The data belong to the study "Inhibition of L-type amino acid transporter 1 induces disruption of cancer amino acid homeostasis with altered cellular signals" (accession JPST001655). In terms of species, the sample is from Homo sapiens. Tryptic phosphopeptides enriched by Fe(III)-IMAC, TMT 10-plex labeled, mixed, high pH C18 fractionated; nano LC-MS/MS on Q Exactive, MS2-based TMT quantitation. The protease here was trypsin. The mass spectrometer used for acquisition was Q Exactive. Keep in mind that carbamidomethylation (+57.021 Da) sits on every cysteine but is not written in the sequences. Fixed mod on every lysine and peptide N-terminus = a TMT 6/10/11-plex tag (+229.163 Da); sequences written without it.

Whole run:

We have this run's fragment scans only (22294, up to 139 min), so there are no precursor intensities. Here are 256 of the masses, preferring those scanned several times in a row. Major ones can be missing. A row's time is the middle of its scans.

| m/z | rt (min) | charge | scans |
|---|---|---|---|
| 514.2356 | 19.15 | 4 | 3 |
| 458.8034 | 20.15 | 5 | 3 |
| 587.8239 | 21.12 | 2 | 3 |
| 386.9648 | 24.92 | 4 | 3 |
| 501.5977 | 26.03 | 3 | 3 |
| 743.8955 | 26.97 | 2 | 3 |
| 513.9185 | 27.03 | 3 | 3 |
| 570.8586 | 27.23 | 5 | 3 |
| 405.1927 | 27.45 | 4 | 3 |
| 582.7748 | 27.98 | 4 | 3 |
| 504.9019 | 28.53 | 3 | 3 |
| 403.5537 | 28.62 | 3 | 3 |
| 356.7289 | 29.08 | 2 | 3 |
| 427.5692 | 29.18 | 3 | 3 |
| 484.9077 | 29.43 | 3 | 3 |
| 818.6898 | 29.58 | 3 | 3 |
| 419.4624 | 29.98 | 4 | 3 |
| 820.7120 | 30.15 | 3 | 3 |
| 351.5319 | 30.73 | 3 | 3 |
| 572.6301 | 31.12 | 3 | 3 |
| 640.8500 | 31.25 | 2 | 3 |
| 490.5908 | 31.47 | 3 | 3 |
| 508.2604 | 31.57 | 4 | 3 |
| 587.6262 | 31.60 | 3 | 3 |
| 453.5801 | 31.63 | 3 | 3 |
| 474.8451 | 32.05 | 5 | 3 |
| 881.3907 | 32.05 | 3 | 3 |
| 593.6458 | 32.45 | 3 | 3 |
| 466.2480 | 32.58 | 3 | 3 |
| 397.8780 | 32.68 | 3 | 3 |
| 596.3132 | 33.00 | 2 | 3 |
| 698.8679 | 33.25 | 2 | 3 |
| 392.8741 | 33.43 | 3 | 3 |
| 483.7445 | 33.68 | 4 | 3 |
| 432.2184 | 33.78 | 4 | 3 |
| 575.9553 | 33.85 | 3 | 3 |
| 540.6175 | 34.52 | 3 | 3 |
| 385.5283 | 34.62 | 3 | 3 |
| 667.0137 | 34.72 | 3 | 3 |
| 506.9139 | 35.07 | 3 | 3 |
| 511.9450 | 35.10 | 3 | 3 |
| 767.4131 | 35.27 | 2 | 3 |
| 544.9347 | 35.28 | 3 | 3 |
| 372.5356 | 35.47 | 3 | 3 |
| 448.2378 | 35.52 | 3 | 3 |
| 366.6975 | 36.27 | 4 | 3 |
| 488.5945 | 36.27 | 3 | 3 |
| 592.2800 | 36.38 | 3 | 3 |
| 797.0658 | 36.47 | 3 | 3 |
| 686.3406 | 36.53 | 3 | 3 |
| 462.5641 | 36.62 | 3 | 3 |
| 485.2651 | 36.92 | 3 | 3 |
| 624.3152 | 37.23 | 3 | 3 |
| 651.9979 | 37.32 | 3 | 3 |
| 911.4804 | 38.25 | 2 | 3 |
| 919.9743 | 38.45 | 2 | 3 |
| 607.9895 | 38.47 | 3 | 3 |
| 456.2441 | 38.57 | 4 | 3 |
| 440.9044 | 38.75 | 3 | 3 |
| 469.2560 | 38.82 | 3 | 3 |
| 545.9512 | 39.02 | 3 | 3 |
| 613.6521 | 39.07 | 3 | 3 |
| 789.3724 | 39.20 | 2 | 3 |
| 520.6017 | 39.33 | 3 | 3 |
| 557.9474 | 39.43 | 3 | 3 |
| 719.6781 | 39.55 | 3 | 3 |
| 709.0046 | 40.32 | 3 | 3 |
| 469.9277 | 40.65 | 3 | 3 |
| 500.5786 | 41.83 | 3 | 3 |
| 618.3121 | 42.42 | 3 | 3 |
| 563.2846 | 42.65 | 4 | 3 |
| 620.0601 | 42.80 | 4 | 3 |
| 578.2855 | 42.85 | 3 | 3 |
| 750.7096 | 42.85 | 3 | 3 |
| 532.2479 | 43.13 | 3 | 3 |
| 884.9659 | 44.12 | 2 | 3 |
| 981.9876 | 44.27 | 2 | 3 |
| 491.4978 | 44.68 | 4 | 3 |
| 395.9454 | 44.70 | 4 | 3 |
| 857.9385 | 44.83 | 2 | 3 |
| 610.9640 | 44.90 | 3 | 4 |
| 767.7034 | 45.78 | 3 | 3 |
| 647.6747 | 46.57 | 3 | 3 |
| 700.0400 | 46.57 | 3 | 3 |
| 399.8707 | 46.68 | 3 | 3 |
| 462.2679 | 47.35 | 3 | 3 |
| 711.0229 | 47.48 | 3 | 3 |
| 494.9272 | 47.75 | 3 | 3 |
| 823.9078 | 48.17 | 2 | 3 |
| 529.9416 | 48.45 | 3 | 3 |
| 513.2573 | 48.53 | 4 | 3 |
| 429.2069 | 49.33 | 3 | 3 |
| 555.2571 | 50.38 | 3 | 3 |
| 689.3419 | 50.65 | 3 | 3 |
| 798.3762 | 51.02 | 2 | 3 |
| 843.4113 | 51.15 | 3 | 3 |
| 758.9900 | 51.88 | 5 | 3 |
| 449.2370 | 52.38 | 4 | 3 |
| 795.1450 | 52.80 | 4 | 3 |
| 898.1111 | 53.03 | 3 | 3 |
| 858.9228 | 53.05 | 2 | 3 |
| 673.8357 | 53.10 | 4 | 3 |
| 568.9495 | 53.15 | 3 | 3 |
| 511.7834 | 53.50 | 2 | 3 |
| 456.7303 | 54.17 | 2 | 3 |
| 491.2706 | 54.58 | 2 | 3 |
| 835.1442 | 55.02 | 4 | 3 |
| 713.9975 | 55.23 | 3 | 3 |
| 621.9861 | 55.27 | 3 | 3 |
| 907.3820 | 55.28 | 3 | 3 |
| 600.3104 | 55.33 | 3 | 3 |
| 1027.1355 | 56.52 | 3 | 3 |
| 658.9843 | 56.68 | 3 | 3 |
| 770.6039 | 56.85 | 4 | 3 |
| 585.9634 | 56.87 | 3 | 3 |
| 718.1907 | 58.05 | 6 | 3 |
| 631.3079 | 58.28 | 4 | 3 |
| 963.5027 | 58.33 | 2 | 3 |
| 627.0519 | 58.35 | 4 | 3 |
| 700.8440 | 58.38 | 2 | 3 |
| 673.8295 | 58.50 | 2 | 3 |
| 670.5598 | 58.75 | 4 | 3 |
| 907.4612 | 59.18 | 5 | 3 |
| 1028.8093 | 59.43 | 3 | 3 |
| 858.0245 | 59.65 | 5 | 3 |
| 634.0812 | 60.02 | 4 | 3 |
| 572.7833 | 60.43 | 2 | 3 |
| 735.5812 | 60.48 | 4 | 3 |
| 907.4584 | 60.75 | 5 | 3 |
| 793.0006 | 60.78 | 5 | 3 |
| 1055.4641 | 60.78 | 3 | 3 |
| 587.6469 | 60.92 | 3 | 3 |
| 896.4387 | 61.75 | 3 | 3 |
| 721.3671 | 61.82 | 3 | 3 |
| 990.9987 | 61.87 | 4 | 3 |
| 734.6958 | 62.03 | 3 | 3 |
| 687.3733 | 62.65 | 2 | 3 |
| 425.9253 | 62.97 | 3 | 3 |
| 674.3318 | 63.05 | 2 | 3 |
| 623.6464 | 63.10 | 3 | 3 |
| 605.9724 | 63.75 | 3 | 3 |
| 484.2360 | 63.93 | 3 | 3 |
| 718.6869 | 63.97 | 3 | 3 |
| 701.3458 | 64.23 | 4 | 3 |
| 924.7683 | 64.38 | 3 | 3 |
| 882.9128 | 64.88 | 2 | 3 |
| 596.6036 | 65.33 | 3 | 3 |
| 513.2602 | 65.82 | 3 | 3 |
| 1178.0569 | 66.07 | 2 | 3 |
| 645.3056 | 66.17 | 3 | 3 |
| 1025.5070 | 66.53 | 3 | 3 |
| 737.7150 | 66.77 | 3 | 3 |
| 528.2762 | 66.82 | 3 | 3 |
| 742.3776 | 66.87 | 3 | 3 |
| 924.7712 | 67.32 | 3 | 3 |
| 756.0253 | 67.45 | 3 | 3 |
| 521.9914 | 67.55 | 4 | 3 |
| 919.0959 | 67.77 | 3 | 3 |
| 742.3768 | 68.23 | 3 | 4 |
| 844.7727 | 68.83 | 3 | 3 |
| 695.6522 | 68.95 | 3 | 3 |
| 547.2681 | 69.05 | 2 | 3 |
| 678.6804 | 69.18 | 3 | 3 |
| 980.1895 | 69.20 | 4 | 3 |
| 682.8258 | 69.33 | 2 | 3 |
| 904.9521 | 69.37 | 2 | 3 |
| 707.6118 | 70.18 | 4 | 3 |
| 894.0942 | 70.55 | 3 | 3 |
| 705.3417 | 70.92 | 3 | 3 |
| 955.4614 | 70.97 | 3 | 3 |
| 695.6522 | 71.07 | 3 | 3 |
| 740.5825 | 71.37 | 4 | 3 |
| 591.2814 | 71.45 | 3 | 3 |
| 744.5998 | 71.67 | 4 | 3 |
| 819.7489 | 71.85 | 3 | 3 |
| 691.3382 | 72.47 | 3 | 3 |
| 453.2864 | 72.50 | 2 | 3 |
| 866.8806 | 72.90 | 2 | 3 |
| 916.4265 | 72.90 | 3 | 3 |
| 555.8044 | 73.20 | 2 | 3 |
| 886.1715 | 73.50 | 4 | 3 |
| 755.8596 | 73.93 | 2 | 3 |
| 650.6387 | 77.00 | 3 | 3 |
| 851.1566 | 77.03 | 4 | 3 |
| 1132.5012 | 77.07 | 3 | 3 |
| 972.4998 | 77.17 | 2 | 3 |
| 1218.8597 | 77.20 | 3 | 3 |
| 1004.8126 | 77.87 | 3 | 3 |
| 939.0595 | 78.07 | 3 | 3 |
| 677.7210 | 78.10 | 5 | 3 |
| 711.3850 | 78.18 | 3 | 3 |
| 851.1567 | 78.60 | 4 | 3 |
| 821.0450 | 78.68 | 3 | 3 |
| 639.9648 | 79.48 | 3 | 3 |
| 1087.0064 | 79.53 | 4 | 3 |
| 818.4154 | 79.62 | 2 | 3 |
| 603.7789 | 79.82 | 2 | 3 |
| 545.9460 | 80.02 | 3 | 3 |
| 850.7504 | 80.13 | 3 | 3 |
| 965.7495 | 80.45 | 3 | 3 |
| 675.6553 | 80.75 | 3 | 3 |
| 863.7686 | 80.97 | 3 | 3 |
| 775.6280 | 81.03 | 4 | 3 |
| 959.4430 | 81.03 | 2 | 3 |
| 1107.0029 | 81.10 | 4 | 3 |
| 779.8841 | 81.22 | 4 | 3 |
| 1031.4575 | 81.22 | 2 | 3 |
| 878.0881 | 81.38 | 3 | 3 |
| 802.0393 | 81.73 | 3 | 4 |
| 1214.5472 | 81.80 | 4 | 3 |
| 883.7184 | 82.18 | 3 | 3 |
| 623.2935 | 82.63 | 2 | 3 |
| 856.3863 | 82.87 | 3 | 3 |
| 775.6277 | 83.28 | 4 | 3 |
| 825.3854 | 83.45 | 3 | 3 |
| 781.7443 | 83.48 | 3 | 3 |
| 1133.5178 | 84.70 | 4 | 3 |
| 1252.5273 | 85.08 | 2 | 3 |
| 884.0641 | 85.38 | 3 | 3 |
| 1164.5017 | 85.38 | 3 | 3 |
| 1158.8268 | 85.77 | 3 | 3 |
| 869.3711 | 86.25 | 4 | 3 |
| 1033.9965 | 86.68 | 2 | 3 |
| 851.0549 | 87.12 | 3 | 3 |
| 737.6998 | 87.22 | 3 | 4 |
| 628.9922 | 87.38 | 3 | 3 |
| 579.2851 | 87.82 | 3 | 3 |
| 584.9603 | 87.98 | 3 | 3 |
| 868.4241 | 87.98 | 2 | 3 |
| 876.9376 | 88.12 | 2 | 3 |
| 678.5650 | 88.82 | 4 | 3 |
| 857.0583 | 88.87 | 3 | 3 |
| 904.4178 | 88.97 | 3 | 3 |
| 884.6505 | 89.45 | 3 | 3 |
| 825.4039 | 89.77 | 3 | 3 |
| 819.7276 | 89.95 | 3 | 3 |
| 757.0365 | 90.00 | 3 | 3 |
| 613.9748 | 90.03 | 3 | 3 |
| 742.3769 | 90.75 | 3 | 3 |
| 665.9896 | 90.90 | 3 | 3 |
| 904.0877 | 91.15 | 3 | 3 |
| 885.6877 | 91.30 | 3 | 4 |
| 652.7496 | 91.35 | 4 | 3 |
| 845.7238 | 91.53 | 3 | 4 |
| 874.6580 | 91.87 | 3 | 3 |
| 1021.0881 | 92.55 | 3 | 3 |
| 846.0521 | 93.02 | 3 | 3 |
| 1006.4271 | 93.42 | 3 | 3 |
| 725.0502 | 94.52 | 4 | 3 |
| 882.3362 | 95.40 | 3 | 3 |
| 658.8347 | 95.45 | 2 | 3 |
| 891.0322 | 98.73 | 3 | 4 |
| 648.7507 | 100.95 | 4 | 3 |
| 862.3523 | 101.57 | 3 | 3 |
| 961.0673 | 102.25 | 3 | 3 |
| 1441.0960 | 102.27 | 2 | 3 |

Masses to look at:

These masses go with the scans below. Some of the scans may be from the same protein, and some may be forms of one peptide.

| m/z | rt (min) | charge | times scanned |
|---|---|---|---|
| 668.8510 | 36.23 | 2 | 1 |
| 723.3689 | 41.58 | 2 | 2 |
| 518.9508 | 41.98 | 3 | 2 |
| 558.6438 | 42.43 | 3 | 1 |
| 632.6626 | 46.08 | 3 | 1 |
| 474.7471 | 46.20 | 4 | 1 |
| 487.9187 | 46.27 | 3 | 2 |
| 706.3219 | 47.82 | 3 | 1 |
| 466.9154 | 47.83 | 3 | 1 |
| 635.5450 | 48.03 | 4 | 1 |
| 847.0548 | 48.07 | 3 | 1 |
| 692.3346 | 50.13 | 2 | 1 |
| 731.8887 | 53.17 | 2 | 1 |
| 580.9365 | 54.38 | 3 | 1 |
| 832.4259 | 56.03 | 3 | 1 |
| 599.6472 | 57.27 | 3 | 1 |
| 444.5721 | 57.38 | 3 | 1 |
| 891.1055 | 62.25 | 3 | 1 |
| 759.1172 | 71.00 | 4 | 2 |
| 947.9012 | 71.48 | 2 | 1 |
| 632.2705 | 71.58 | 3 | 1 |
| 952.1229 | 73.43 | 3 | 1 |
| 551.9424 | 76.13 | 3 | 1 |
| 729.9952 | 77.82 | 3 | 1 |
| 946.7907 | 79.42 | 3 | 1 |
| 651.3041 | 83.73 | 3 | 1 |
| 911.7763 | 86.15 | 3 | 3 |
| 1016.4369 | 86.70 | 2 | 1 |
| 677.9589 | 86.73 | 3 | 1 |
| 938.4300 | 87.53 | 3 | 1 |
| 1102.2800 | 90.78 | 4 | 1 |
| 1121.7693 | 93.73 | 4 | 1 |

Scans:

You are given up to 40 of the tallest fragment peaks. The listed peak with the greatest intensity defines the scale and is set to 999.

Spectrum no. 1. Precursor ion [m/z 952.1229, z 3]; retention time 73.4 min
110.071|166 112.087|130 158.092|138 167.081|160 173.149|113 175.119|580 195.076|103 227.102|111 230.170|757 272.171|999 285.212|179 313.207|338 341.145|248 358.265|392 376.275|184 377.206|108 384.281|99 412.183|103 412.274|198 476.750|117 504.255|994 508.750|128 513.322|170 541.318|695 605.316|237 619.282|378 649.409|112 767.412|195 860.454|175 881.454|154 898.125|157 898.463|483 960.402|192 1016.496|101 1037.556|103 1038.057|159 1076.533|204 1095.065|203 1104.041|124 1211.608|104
Fragment matches: y2+ = 272.171, y4-H3PO4+ = 504.255, cleaved tag = 230.170, b3-CH4SO+ = 541.318, y1+ = 175.119, y5-H3PO4+ = 619.282, internal-PEN = 341.145, b3+ = 605.316, y19-H3PO4++ = 1076.533, b2-CH4SO+ = 412.274, b5-CH4SO+ = 767.412, y8-H3PO4+ = 960.402, b6-CH4SO+ = 881.454, y1-NH3+ = 158.092, imm R-NH3 = 112.087, b1+ = 377.206, internal-PENA = 412.183, b7+ = 1016.496
Candidate: M(ox)VEPENAVTITPLRPEDDYS(ph)PR
Probability correct: 90%

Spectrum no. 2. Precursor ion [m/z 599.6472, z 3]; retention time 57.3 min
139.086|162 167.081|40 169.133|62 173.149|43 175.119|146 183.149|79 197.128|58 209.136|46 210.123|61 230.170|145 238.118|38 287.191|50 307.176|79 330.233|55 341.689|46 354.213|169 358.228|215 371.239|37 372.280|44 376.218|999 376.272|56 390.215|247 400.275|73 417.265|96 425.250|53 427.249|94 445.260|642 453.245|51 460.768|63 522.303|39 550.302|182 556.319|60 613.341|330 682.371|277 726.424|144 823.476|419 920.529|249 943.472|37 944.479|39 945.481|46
Fragment matches: b2+ = 445.260, y9+ = 823.476, b5-H3PO4+ = 682.371, y10+ = 920.529, b1+ = 358.228, y3-NH3+ = 354.213, y1+ = 175.119, cleaved tag = 230.170, y8+ = 726.424, a2+ = 417.265, b2-H2O+ = 427.249, y7++ = 307.176, y10++ = 460.768, internal-PV-CO = 169.133, y6+ = 556.319, internal-PV = 197.128, a1+ = 330.233, y4-NH3+ = 425.250, internal-PLGGGA = 453.245, y3+ = 371.239
Candidate: QSPAS(ph)PPPLGGGAPVR
Probability correct: 99%

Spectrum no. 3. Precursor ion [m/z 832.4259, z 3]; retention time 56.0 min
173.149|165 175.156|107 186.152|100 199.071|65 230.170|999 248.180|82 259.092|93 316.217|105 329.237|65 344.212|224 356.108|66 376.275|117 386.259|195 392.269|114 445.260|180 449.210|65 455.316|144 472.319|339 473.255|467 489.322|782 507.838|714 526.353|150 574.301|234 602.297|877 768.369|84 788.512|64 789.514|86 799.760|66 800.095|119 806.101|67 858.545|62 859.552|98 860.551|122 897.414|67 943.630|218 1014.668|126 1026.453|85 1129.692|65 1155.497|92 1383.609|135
Fragment matches: none
Candidate: none found

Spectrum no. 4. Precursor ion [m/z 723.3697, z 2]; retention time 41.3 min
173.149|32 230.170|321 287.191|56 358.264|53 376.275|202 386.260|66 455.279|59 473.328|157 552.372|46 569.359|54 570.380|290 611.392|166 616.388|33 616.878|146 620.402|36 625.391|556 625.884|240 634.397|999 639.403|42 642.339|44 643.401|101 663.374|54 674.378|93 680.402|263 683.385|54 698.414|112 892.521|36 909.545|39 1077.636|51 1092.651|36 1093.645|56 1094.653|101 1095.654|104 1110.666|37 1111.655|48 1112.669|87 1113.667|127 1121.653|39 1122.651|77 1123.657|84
Fragment matches: cleaved tag = 230.170, y3+ = 570.380, y1+ = 376.275, y2+ = 473.328, parent-H3PO4++ = 674.378, b2+ = 386.260, b3-H3PO4+ = 455.279, b1+ = 287.191, a2+ = 358.264, y3-H2O+ = 552.372, y4-H3PO4+ = 639.403
Candidate: GVS(ph)RS(ph)PPK
Probability correct: 99%

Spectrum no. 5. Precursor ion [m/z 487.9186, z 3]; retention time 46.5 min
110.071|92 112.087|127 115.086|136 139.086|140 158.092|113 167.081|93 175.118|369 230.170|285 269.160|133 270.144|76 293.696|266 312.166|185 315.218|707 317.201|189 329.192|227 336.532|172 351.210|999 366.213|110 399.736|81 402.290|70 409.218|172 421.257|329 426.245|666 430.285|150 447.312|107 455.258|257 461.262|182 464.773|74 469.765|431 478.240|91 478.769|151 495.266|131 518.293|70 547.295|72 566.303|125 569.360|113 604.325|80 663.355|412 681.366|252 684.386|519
Fragment matches: b4++ = 351.210, y4+ = 426.245, b4-NH3+ = 684.386, b7-H3PO4++ = 469.765, y7-H3PO4+ = 663.355, y1+ = 175.118, cleaved tag = 230.170, b3++ = 293.696, parent-H3PO4+++ = 455.258, y3+ = 329.192, b1+ = 317.201, y3-NH3+ = 312.166, y4-NH3+ = 409.218, b2+ = 430.285, y5-H3PO4+ = 495.266, imm R-NH3 = 112.087, y6-H3PO4+ = 566.303, b3-NH3+ = 569.360, y1-NH3+ = 158.092, b5++ = 399.736, b8-H3PO4++ = 518.293, a2+ = 402.290
Candidate: SLRDPAS(ph)PPGR
Probability correct: 99%

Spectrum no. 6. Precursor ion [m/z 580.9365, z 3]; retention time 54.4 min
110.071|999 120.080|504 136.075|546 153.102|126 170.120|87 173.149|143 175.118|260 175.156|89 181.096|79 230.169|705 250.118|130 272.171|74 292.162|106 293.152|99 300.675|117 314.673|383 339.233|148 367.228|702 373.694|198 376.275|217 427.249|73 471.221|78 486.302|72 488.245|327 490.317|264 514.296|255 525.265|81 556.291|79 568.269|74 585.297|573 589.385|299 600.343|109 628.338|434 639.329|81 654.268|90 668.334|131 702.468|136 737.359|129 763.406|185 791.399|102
Fragment matches: imm H = 110.071, cleaved tag = 230.169, b1+ = 367.228, y5+ = 585.297, imm Y = 136.075, imm F = 120.080, b3+ = 628.338, b3++ = 314.673, y4+ = 488.245, y1+ = 175.118, b2+ = 514.296, a4+ = 763.406, a1+ = 339.233, y6-H3PO4+ = 668.334, a3+ = 600.343, b4+ = 791.399, y5++ = 293.152, y4-NH3+ = 471.221, y5-NH3+ = 568.269, a2+ = 486.302
Candidate: HFNYPST(ph)PPSER
Probability correct: 90%
Next best: HFNYPS(ph)TPPSER (prob. 5%)

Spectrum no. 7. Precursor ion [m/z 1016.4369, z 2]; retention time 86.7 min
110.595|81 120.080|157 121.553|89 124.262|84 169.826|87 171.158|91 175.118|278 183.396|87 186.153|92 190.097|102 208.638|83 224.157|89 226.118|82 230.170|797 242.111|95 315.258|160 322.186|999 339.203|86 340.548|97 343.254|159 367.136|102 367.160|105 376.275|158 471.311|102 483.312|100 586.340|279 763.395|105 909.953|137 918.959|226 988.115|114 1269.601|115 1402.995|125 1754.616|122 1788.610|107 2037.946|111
Fragment matches: y2+ = 322.186, cleaved tag = 230.170, b3+ = 586.340, y1+ = 175.118, a1+ = 315.258, b1+ = 343.254, imm F = 120.080, b2+ = 471.311
Candidate: LQDS(ph)FAS(ph)ETNLDFR
Probability correct: 40%
Next best: LQDS(ph)FASET(ph)NLDFR (prob. 35%); LQDSFAS(ph)ET(ph)NLDFR (prob. 15%)

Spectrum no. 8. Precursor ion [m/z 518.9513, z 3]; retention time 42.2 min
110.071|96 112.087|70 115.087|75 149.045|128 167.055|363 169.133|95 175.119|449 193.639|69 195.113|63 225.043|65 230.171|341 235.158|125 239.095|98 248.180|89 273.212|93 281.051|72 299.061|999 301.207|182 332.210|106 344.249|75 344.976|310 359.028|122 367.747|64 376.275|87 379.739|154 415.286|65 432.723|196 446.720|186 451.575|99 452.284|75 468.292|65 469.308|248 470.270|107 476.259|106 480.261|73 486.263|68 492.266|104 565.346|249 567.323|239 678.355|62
Fragment matches: y1+ = 175.119, cleaved tag = 230.171, b2-H3PO4+ = 469.308, y5+ = 567.323, b2-H3PO4++ = 235.158, y4+ = 470.270, b4-H3PO4++ = 332.210, imm R-NH3 = 112.087, b1++ = 193.639, y9-NH3++ = 486.263, y6-NH3+ = 678.355
Candidate: RT(ph)PPVQPPPTR
Probability correct: 99%

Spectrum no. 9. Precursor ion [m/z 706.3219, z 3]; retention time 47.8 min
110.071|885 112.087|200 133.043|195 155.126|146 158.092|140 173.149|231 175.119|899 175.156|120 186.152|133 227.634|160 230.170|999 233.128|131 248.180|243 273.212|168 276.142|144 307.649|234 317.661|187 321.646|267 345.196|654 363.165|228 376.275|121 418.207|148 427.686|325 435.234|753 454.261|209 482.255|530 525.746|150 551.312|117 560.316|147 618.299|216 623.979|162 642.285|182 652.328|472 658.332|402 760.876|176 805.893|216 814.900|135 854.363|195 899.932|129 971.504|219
Fragment matches: cleaved tag = 230.170, y1+ = 175.119, imm H = 110.071, y3+ = 435.234, b1+ = 345.196, b2+ = 482.255, y6-H2O++ = 427.686, b3++ = 321.646, y5-H3PO4+ = 618.299, a2+ = 454.261, imm R-NH3 = 112.087, y6-H2O+ = 854.363, imm C(cam) = 133.043, b3+ = 642.285, y3-NH3+ = 418.207, y1-NH3+ = 158.092, y9-H3PO4++ = 551.312
Candidate: DHCM(ox)EITIRNS(ph)PYR
Probability correct: 98%

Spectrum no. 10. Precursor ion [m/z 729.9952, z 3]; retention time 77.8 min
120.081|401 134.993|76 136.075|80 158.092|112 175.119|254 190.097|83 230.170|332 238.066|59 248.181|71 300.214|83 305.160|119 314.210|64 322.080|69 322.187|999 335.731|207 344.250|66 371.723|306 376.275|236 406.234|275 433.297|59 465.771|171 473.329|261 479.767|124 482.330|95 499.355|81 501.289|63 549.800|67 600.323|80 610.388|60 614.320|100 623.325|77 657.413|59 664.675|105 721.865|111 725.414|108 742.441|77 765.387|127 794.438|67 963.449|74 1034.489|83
Fragment matches: y2+ = 322.187, imm F = 120.081, cleaved tag = 230.170, b4++ = 371.723, b5-H3PO4++ = 406.234, y1+ = 175.119, y6+ = 765.387, b6-H3PO4++ = 479.767, y2-NH3+ = 305.160, y1-NH3+ = 158.092, b4-NH3+ = 725.414, b2-NH3+ = 482.330, y9-H3PO4+ = 1034.489, b2+ = 499.355, b4+ = 742.441, y8-H3PO4+ = 963.449, b3++ = 314.210, b3-NH3+ = 610.388
Candidate: RLQDS(ph)FAS(ph)ETNLDFR
Probability correct: 80%
Next best: RLQDS(ph)FASET(ph)NLDFR (prob. 15%)

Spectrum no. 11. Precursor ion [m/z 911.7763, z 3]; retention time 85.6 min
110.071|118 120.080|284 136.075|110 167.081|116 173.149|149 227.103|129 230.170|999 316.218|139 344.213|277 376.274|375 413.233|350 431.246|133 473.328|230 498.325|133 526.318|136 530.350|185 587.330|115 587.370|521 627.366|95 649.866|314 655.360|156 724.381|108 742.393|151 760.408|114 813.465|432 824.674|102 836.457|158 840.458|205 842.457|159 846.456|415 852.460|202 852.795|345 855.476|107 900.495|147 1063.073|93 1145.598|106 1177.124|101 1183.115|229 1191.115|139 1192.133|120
Fragment matches: cleaved tag = 230.170, y4+ = 587.370, y6+ = 813.465, y1+ = 376.274, b2-H3PO4+ = 413.233, y10++ = 649.866, b1+ = 344.213, y3+ = 530.350, b4-H3PO4+ = 655.360, b5-H3PO4+ = 742.393, y7+ = 900.495, a1+ = 316.218, b3-H3PO4+ = 526.318, b6-H3PO4+ = 855.476, y18-H3PO4++ = 1063.073
Candidate: NS(ph)LESISS(ph)IDRELSPEGPGK
Probability correct: 45%
Next best: NS(ph)LESIS(ph)SIDRELSPEGPGK (prob. 45%)

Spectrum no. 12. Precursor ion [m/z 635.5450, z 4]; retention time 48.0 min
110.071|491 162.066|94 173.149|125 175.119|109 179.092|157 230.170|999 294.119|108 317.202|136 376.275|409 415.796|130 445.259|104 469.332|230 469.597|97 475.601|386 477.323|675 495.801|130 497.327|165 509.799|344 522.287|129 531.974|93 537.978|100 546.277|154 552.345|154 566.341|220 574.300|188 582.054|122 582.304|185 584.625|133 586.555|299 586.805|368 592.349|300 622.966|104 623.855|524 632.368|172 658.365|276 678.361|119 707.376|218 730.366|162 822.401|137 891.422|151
Fragment matches: cleaved tag = 230.170, y2+ = 477.323, b8++ = 623.855, imm H = 110.071, y1+ = 376.275, b6++ = 509.799, y3+ = 592.349, b9-H3PO4++ = 658.365, b7++ = 566.341, y4+ = 707.376, b4+ = 574.300, y6-H3PO4+ = 891.422, y5+ = 822.401, b1+ = 317.202, b3+ = 445.259
Candidate: SAGESKLDS(ph)HS(ph)DDDTK
Probability correct: 98%

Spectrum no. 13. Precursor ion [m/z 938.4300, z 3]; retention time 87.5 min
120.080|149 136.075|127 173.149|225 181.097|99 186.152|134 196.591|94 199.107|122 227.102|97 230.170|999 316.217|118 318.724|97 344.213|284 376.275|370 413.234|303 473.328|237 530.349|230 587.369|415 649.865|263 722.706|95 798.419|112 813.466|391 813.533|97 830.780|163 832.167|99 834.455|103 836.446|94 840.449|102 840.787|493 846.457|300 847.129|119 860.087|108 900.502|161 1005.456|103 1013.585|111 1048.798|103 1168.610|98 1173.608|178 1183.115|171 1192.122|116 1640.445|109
Fragment matches: cleaved tag = 230.170, y4+ = 587.369, y6+ = 813.466, y1+ = 376.275, b2-H3PO4+ = 413.234, b1+ = 344.213, y10++ = 649.865, y3+ = 530.349, y7+ = 900.502, a1+ = 316.217, y8+ = 1013.585
Candidate: NS(ph)LES(ph)ISS(ph)IDRELSPEGPGK
Probability correct: 45%
Next best: NS(ph)LESIS(ph)S(ph)IDRELSPEGPGK (prob. 25%); NS(ph)LES(ph)IS(ph)SIDRELSPEGPGK (prob. 20%); NSLES(ph)IS(ph)S(ph)IDRELSPEGPGK (prob. 5%)

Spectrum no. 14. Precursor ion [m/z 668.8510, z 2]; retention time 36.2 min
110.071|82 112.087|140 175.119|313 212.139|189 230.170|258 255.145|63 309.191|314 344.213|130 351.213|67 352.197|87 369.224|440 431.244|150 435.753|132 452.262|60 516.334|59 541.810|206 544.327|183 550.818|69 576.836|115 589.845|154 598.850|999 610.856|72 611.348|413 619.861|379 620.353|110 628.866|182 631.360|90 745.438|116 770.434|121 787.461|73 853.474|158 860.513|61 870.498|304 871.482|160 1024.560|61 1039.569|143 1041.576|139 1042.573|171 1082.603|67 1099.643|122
Fragment matches: y3+ = 369.224, parent-H3PO4++ = 619.861, y1+ = 175.119, b6-H3PO4+ = 870.498, cleaved tag = 230.170, b3+ = 544.327, b2+ = 431.244, imm R-NH3 = 112.087, b6-H3PO4++ = 435.753, b1+ = 344.213, b5-NH3+ = 770.434, b4+ = 631.360, y3-NH3+ = 352.197, b5+ = 787.461, y3-H2O+ = 351.213, y2-NH3+ = 255.145, y4-H3PO4+ = 452.262, a3+ = 516.334
Candidate: NSISRT(ph)PPR
Probability correct: 99%

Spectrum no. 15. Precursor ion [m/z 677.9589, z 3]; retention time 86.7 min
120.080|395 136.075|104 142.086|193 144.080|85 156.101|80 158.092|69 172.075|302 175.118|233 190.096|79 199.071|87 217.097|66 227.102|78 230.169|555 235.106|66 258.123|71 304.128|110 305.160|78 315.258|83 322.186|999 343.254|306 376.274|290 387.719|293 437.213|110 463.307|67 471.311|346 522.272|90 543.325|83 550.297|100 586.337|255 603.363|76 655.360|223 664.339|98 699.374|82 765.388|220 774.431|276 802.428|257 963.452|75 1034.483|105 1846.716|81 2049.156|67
Fragment matches: y2+ = 322.186, cleaved tag = 230.169, imm F = 120.080, b2+ = 471.311, b1+ = 343.254, b5-H3PO4+ = 802.428, b3+ = 586.337, y1+ = 175.118, b4-H3PO4+ = 655.360, y6+ = 765.388, y3+ = 437.213, y9-H3PO4+ = 1034.483, y4+ = 550.297, y5+ = 664.339, a1+ = 315.258, y2-NH3+ = 305.160, y8-H3PO4+ = 963.452, y1-NH3+ = 158.092
Candidate: LQDS(ph)FAS(ph)ETNLDFR
Probability correct: 98%

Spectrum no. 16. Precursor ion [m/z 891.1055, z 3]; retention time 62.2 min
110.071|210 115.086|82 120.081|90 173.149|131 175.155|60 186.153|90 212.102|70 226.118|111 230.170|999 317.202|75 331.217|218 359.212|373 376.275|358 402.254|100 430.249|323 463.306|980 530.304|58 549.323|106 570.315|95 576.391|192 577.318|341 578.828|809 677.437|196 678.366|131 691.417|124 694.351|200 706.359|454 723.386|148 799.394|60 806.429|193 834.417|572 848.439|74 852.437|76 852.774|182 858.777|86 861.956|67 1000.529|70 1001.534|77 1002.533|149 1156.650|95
Fragment matches: cleaved tag = 230.170, y2+ = 463.306, y8++ = 578.828, b5+ = 834.417, b4+ = 706.359, b1+ = 359.212, y1+ = 376.275, b3+ = 577.318, b2+ = 430.249, a1+ = 331.217, internal-PPRDLD = 694.351, a4+ = 678.366, y4+ = 691.417, internal-QP = 226.118, a3+ = 549.323, a2+ = 402.254, y8-NH3++ = 570.315, y8+ = 1156.650, imm F = 120.081, y7++ = 530.304
Candidate: EAFEQPQTSST(ph)PPRDLDSK
Probability correct: 45%
Next best: EAFEQPQTS(ph)STPPRDLDSK (prob. 20%); EAFEQPQT(ph)SSTPPRDLDSK (prob. 15%); EAFEQPQTSS(ph)TPPRDLDSK (prob. 15%)

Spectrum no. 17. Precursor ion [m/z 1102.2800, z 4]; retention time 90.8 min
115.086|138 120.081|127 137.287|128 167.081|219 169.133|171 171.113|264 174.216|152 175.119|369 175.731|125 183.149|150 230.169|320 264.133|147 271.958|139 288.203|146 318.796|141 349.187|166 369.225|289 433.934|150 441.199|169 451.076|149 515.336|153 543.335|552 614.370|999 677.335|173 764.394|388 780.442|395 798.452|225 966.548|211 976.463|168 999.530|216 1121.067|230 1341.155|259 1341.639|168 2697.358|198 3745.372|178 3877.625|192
Fragment matches: b4+ = 614.370, b3+ = 543.335, b6-H2O+ = 780.442, y6+ = 764.394, y1+ = 175.119, cleaved tag = 230.169, internal-LG = 171.113, b6+ = 798.452, b8+ = 966.548, internal-PVED = 441.199, y8+ = 976.463, a3+ = 515.336, y2+ = 288.203, imm F = 120.081
Candidate: LAEAPSPAPTPS(ph)PTPVEDLGPQTSTSPGRLS(ph)PDFAEELR selected as M+2
Probability correct: 10%
Next best: LAEAPSPAPT(ph)PSPTPVEDLGPQTSTSPGRLS(ph)PDFAEELR selected as M+2 (prob. 10%); LAEAPSPAPTPSPTPVEDLGPQTSTS(ph)PGRLS(ph)PDFAEELR selected as M+2 (prob. 5%); LAEAPSPAPTPSPT(ph)PVEDLGPQTSTSPGRLS(ph)PDFAEELR selected as M+2 (prob. 5%)

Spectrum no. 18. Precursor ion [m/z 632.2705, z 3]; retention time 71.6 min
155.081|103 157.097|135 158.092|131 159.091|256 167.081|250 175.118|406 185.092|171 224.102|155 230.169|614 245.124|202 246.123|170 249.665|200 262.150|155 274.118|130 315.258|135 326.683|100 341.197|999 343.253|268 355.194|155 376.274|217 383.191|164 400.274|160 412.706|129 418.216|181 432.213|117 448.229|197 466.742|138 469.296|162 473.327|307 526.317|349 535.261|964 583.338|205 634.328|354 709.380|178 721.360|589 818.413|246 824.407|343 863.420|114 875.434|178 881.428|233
Fragment matches: y4+ = 535.261, cleaved tag = 230.169, y6+ = 721.360, y1+ = 175.118, y5+ = 634.328, b4-H3PO4+ = 526.317, b1+ = 343.253, imm W = 159.091, internal-PS-H2O = 167.081, y7+ = 818.413, b5-H3PO4+ = 583.338, y2-NH3+ = 245.124, y3+ = 448.229, y8+ = 875.434, internal-PS = 185.092, internal-SW-CO = 246.123, b3-H3PO4+ = 469.296, b2+ = 400.274, y2+ = 262.150, internal-PS-CO = 157.097, a1+ = 315.258, y1-NH3+ = 158.092, internal-SW = 274.118, internal-GP = 155.081
Candidate: LGS(ph)GGS(ph)GDGPSVSWSR
Probability correct: 99%

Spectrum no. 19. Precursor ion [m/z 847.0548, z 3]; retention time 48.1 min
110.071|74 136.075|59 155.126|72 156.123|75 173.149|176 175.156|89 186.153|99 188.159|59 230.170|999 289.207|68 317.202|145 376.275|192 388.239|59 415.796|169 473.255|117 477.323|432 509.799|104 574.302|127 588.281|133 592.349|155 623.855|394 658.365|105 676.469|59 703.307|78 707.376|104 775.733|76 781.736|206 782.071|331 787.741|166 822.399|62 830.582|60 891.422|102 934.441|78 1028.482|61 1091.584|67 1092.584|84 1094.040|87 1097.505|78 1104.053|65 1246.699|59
Same neutral mass as scan 12, at another charge and at about the same time. The peaks in common include that scan's b4+, b6++, b8++, y1+, y2+, y3+, y4+ and y5+.
Fragment matches: cleaved tag = 230.170, y2+ = 477.323, b8++ = 623.855, y1+ = 376.275, y3+ = 592.349, b1+ = 317.202, b4+ = 574.302, b9-H3PO4++ = 658.365, y4+ = 707.376, b6++ = 509.799, y6-H3PO4+ = 891.422, y12-H3PO4++ = 934.441, imm H = 110.071, a1+ = 289.207, y5+ = 822.399, y7-H3PO4+ = 1028.482, b2+ = 388.239, b8+ = 1246.699
Candidate: SAGESKLDS(ph)HS(ph)DDDTK
Probability correct: 99%

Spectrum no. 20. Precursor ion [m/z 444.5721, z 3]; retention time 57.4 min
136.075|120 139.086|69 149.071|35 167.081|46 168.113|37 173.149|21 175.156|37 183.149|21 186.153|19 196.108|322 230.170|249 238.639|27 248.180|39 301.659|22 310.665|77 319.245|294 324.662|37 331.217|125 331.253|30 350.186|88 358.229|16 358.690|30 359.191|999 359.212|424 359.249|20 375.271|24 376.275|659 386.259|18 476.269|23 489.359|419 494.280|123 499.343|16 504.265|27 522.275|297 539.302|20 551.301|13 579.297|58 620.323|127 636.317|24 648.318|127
Fragment matches: y1+ = 376.275, b1+ = 359.212, y2+ = 489.359, b2+ = 522.275, cleaved tag = 230.170, b4-H3PO4+ = 648.318, a1+ = 331.217, a2+ = 494.280, imm Y = 136.075, b3+ = 579.297, b2-H2O+ = 504.265, y1-NH3+ = 359.249, a3+ = 551.301
Candidate: EYGS(ph)PLK
Probability correct: 99%

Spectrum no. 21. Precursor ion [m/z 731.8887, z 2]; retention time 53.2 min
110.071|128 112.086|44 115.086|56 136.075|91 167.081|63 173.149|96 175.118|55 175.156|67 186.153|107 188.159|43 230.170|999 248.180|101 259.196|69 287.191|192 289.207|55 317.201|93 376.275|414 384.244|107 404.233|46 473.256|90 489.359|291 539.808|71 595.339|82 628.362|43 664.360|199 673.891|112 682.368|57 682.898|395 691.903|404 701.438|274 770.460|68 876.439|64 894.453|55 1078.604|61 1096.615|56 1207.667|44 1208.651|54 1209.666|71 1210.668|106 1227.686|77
Fragment matches: cleaved tag = 230.170, y1+ = 376.275, parent-H3PO4++ = 682.898, y2+ = 489.359, y4+ = 701.438, b5-H3PO4+ = 664.360, b1+ = 287.191, b2+ = 384.244, b4+ = 595.339, y8-H3PO4++ = 539.808, a1+ = 259.196, y5-H3PO4+ = 770.460, b7-H3PO4+ = 876.439, y8-H3PO4+ = 1078.604
Candidate: GPPNS(ph)PDLK
Probability correct: 99%

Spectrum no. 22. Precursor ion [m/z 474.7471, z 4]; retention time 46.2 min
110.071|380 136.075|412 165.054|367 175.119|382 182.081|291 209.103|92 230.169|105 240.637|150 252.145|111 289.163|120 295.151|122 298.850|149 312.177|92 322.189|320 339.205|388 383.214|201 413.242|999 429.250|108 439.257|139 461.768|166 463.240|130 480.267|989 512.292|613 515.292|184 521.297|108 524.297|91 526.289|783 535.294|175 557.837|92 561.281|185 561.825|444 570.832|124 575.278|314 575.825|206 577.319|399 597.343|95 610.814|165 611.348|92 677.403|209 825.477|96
Fragment matches: b5-H3PO4++ = 413.242, y4+ = 480.267, b7-H3PO4++ = 526.289, y5+ = 577.319, y1+ = 175.119, imm H = 110.071, b3++ = 322.189, b7++ = 575.278, b8-H3PO4++ = 575.825, y3+ = 383.214, b6-H3PO4++ = 461.768, y4++ = 240.637, y4-NH3+ = 463.240, y2-NH3+ = 295.151, y5++ = 289.163, cleaved tag = 230.169, b5-H3PO4+ = 825.477, internal-AH = 209.103, y2+ = 312.177
Candidate: QERLS(ph)PEVAPPAHR
Probability correct: 99%

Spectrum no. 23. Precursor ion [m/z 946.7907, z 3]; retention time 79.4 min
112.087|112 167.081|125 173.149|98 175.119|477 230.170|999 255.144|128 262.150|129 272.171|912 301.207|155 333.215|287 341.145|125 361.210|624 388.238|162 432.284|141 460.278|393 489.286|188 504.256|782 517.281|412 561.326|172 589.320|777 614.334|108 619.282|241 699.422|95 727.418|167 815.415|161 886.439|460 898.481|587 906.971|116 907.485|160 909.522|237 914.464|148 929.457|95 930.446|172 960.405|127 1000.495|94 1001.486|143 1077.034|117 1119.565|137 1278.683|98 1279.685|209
Relative to scan 1, this peptide measures about 16.00 Da lighter. The peaks in common include scan 1's y1+ and y2+. Moved by the same mass: that scan's b1+ to 361.210, b3+ to 589.320, b7+ to 1000.495.
Fragment matches: cleaved tag = 230.170, y2+ = 272.171, y4-H3PO4+ = 504.256, b3+ = 589.320, b1+ = 361.210, y1+ = 175.119, b2+ = 460.278, a1+ = 333.215, y5-H3PO4+ = 619.282, a3+ = 561.326, b5+ = 815.415, a2+ = 432.284, y2-NH3+ = 255.144, y8-H3PO4+ = 960.405, internal-PEN = 341.145, imm R-NH3 = 112.087, b6+ = 929.457, b7+ = 1000.495
Candidate: MVEPENAVTITPLRPEDDYS(ph)PR
Probability correct: 99%

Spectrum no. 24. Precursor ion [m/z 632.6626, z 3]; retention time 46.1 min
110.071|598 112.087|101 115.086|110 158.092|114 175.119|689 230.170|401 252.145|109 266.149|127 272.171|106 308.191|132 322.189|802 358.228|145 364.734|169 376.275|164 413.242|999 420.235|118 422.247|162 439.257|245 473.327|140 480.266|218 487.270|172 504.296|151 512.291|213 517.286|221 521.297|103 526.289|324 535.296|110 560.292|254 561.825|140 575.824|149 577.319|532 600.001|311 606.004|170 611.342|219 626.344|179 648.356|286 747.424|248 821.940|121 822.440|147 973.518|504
Same neutral mass as scan 22, at another charge and at about the same time. The peaks in common include scan 22's b3++, y1+, y4+ and y5+.
Fragment matches: b5-H3PO4++ = 413.242, b3++ = 322.189, y1+ = 175.119, imm H = 110.071, y5+ = 577.319, y9+ = 973.518, cleaved tag = 230.170, b7-H3PO4++ = 526.289, parent-H3PO4+++ = 600.001, y6+ = 648.356, y5-NH3+ = 560.292, y7+ = 747.424, b9-H3PO4++ = 611.342, y4+ = 480.266, b3-NH3+ = 626.344, b2+ = 487.270, b8-H3PO4++ = 575.824, b1+ = 358.228, internal-APP = 266.149, y1-NH3+ = 158.092, imm R-NH3 = 112.087
Candidate: QERLS(ph)PEVAPPAHR
Probability correct: 99%

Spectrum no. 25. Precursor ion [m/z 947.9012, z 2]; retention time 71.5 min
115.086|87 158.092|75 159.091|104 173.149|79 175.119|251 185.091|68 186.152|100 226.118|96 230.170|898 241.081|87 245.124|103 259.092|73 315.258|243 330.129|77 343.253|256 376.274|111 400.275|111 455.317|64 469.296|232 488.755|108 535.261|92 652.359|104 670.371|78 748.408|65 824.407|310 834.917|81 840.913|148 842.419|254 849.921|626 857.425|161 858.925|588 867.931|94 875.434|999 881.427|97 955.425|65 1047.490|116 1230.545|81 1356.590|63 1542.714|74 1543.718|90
Same neutral mass as scan 18, in a different charge state and at about the same time. A modification may sit on another residue here, which would move the fragments between the two sites. The peaks in common include scan 18's b1+, b2+, y1+ and y4+.
Fragment matches: cleaved tag = 230.170, b1+ = 343.253, b8-H3PO4+ = 842.419, y1+ = 175.119, a1+ = 315.258, b3-H3PO4+ = 469.296, y8-H3PO4+ = 857.425, b2+ = 400.275, imm W = 159.091, y2-NH3+ = 245.124, y4+ = 535.261, y13-H3PO4+ = 1230.545, b6-H3PO4+ = 670.371, y1-NH3+ = 158.092
Candidate: LGS(ph)GGSGDGPS(ph)VSWSR
Probability correct: 75%
Next best: LGS(ph)GGS(ph)GDGPSVSWSR (prob. 5%)

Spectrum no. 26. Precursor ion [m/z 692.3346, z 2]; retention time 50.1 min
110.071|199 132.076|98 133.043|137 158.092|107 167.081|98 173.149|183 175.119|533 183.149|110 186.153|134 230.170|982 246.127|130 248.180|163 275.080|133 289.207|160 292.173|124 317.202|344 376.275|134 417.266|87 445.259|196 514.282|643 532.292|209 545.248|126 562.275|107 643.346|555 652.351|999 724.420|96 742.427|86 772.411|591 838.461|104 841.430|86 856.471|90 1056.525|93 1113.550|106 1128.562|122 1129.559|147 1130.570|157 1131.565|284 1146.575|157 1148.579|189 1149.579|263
Fragment matches: cleaved tag = 230.170, b3-H3PO4+ = 514.282, y6+ = 772.411, parent-H3PO4++ = 643.346, y1+ = 175.119, b1+ = 317.202, b2+ = 445.259, a1+ = 289.207, imm C(cam) = 133.043, internal-NC = 275.080, y4-NH3+ = 545.248, y1-NH3+ = 158.092, y4+ = 562.275, b6-H3PO4+ = 838.461, b5-H3PO4+ = 724.420, a2+ = 417.266, y7-H3PO4+ = 841.430
Candidate: SQS(ph)PINCIR
Probability correct: 99%

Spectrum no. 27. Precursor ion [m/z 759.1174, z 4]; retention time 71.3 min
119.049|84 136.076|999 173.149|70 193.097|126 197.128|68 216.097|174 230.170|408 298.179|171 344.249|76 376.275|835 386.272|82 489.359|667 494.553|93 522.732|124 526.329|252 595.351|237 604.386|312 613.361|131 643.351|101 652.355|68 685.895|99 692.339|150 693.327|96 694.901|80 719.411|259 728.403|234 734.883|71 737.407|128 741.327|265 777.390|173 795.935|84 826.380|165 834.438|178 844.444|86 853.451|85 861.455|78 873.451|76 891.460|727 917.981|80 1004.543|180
Fragment matches: imm Y = 136.076, y1+ = 376.275, y6+ = 891.460, y2+ = 489.359, cleaved tag = 230.170, y3+ = 604.386, b11++ = 741.327, y4+ = 719.411, b3-H3PO4+ = 526.329, y7+ = 1004.543, y5+ = 834.438, internal-SQ = 216.097, b13-H3PO4++ = 777.390, b13++ = 826.380, b11-H3PO4++ = 692.339, b6++ = 522.732, b4-H3PO4+ = 693.327, b11+++ = 494.553, b1+ = 386.272, y6-H2O+ = 873.451
Candidate: RGT(ph)S(ph)PRPPEGGLGYSQLGDDDLK
Probability correct: 99%

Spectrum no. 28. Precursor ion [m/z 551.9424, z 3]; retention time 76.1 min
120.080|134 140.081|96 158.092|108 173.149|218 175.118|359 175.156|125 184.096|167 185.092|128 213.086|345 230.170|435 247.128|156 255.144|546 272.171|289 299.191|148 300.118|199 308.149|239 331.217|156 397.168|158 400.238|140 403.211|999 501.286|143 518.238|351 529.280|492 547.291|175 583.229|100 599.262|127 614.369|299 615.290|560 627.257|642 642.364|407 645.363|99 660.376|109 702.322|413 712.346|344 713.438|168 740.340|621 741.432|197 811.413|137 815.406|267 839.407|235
Fragment matches: y3+ = 403.211, b3+ = 627.257, b4+ = 740.340, y5+ = 615.290, y2-NH3+ = 255.144, b3-H3PO4+ = 529.280, cleaved tag = 230.170, y6+ = 702.322, b4-H3PO4+ = 642.364, y1+ = 175.118, y4+ = 518.238, internal-PD = 213.086, a4+ = 712.346, y2+ = 272.171, y7+ = 815.406, y5++ = 308.149, b5+ = 839.407, internal-SPD = 300.118, b5-H3PO4+ = 741.432, b1+ = 397.168, b2-H3PO4+ = 400.238, a5+ = 811.413, internal-SP = 185.092, a3+ = 599.262, y1-NH3+ = 158.092
Candidate: S(ph)TELVLSPDMPR
Probability correct: 90%
Next best: ST(ph)ELVLSPDMPR (prob. 5%)

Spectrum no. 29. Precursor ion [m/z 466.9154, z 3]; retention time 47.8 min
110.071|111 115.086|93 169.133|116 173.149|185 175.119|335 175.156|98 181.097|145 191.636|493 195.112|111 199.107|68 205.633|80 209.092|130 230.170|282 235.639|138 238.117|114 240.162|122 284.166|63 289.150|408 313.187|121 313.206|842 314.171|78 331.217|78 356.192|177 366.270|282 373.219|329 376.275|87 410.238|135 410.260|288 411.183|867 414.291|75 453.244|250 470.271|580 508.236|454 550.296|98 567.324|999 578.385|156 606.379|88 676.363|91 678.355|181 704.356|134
Against scan 8, this peptide measures about 156.11 Da lighter. Shared peaks include that scan's y1+, y4+ and y5+.
Fragment matches: y5+ = 567.324, b1+ = 411.183, y4+ = 470.271, b2+ = 508.236, y1+ = 175.119, y3+ = 373.219, b2-H3PO4+ = 410.260, cleaved tag = 230.170, y4-NH3+ = 453.244, y6-NH3+ = 678.355, y3-NH3+ = 356.192, internal-PT-H2O = 181.097, y4++ = 235.639, b4+ = 704.356, internal-PP = 195.112, y5-NH3+ = 550.296, a4+ = 676.363, b4-H3PO4+ = 606.379, internal-PT = 199.107, y5++ = 284.166
Candidate: T(ph)PPVQPPPTR
Probability correct: 99%

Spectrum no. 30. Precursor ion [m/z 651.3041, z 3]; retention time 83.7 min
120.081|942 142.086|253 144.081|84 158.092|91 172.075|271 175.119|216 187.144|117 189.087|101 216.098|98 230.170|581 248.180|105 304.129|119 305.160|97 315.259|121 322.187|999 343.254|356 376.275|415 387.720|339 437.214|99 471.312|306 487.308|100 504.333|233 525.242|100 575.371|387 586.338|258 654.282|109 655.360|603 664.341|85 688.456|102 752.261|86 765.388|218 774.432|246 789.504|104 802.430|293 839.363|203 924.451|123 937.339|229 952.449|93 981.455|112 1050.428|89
Compared with scan 15, this peptide measures about 79.96 Da lighter. Recurring here: scan 15's b1+, b2+, b3+, y1+, y2+, y3+, y5+ and y6+.
Fragment matches: y2+ = 322.187, imm F = 120.081, b4-H3PO4+ = 655.360, cleaved tag = 230.170, b1+ = 343.254, b2+ = 471.312, b5-H3PO4+ = 802.430, b3+ = 586.338, y6+ = 765.388, y1+ = 175.119, a1+ = 315.259, y8+ = 981.455, y3+ = 437.214, internal-TN = 216.098, y2-NH3+ = 305.160, y1-NH3+ = 158.092, y5+ = 664.341
Candidate: LQDS(ph)FASETNLDFR
Probability correct: 95%

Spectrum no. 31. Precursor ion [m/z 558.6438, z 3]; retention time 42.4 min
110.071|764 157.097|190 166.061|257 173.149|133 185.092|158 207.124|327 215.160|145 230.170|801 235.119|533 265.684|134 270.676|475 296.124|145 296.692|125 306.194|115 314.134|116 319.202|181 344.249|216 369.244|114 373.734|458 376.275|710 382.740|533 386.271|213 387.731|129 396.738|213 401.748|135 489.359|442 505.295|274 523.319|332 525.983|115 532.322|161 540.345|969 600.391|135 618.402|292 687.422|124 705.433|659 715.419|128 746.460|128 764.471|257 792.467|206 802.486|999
Fragment matches: y5+ = 802.486, b3-H3PO4+ = 540.345, cleaved tag = 230.170, imm H = 110.071, y1+ = 376.275, y4+ = 705.433, internal-PH = 235.119, b3-H3PO4++ = 270.676, y2+ = 489.359, internal-PH-CO = 207.124, y3+ = 618.402, b1+ = 386.271, internal-PS-CO = 157.097, b4-H3PO4++ = 319.202, internal-PS = 185.092, internal-PSE-H2O = 296.124, y5++ = 401.748, y3-H2O+ = 600.391, b5-H3PO4++ = 387.731, y4-H2O+ = 687.422, internal-PSE = 314.134, parent-H3PO4+++ = 525.983
Candidate: RAT(ph)PHPSELK
Probability correct: 99%

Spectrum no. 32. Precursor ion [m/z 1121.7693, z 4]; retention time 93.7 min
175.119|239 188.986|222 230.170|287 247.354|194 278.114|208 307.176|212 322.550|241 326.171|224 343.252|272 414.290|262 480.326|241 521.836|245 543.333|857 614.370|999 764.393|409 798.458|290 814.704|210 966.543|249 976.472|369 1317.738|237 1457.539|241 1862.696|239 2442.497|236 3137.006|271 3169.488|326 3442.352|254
Fragment matches: none
Candidate: none found

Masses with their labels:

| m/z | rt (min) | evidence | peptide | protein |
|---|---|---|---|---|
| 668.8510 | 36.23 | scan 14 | NSISRT(ph)PPR | KATNB1 |
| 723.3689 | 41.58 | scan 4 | GVS(ph)RS(ph)PPK | SNIP1 |
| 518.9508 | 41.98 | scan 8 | RT(ph)PPVQPPPTR | CCDC61 |
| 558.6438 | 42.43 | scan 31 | RAT(ph)PHPSELK | SCRIB |
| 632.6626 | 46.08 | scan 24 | QERLS(ph)PEVAPPAHR | SNIP1 |
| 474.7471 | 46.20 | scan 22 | QERLS(ph)PEVAPPAHR | SNIP1 |
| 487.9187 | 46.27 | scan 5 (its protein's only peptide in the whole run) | SLRDPAS(ph)PPGR | DENND4B (rests on one peptide) |
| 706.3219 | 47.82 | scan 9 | DHCM(ox)EITIRNS(ph)PYR | CDK11A |
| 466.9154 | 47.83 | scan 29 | T(ph)PPVQPPPTR | CCDC61 |
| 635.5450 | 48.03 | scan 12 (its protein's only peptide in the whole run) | SAGESKLDS(ph)HS(ph)DDDTK | CEP350 (rests on one peptide) |
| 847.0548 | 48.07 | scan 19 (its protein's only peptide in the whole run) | SAGESKLDS(ph)HS(ph)DDDTK | CEP350 (rests on one peptide) |
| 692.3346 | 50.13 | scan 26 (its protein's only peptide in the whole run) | SQS(ph)PINCIR | PABIR1 (rests on one peptide) |
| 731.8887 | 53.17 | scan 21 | GPPNS(ph)PDLK | ARHGEF18 |
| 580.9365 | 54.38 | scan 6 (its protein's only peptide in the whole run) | HFNYPST(ph)PPSER (site uncertain) | BRIP1 (rests on one peptide) |
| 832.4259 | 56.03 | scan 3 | unassigned | - |
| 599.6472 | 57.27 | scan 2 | QSPAS(ph)PPPLGGGAPVR | SCRIB |
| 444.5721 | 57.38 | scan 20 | EYGS(ph)PLK | CDK11A (or a close relative) |
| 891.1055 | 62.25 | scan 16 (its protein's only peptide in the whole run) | EAFEQPQTSST(ph)PPRDLDSK (site uncertain) | MAP2K6 (rests on one peptide) |
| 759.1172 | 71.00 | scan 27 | RGT(ph)S(ph)PRPPEGGLGYSQLGDDDLK | CDK11A (or a close relative) |
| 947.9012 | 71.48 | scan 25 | LGS(ph)GGSGDGPS(ph)VSWSR (site uncertain) | CCDC61 |
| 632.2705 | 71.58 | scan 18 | LGS(ph)GGS(ph)GDGPSVSWSR | CCDC61 |
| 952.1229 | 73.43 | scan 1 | M(ox)VEPENAVTITPLRPEDDYS(ph)PR | SCRIB |
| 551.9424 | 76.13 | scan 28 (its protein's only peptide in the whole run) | S(ph)TELVLSPDMPR (site uncertain) | RB1CC1 (rests on one peptide) |
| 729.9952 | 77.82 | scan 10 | RLQDS(ph)FAS(ph)ETNLDFR (site uncertain) | NUP205 |
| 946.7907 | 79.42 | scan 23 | MVEPENAVTITPLRPEDDYS(ph)PR | SCRIB |
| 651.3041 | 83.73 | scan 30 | LQDS(ph)FASETNLDFR | NUP205 |
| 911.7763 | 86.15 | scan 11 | NS(ph)LESISS(ph)IDRELSPEGPGK (site uncertain) | SCRIB |
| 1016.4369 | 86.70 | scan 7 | LQDS(ph)FAS(ph)ETNLDFR (site uncertain) | NUP205 |
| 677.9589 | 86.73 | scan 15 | LQDS(ph)FAS(ph)ETNLDFR | NUP205 |
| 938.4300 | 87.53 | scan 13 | NS(ph)LES(ph)ISS(ph)IDRELSPEGPGK (site uncertain) | SCRIB |
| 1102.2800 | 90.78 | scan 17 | LAEAPSPAPTPS(ph)PTPVEDLGPQTSTSPGRLS(ph)PDFAEELR selected as M+2 (only a guess) | a variant or close relative of SCRIB, if the peptide is right |
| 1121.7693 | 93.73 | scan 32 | unassigned | - |

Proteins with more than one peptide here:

- Scans 1, 2, 11, 13, 23 and 31: 4 peptides of Protein scribble homolog (SCRIB, Q14160). These scans cover residues 473-482, 816-837, 1219-1238 and 1444-1459 of its 1655 residues. Scan 17 may belong here too.
- Scans 4, 22 and 24: 2 peptides of Smad nuclear-interacting protein 1 (SNIP1, Q8TAD8). These scans cover residues 31-44 and 72-79 of its 396 residues.
- Scans 7, 10, 15 and 30: 2 peptides of Nuclear pore complex protein Nup205 (NUP205, Q92621). These scans cover residues 1935-1949 of its 2012 residues.
- Scans 8, 18, 25 and 29: 3 peptides of Centrosomal protein CCDC61 (CCDC61, Q9Y6R9). These scans cover residues 284-294 and 371-386 of its 512 residues.
- Scans 9, 20 and 27: 3 peptides of Cyclin-dependent kinase 11A (CDK11A, Q9UQ88). These scans cover residues 55-68, 574-580 and 737-759 of its 783 residues. 2 of the peptides could also come from a close relative.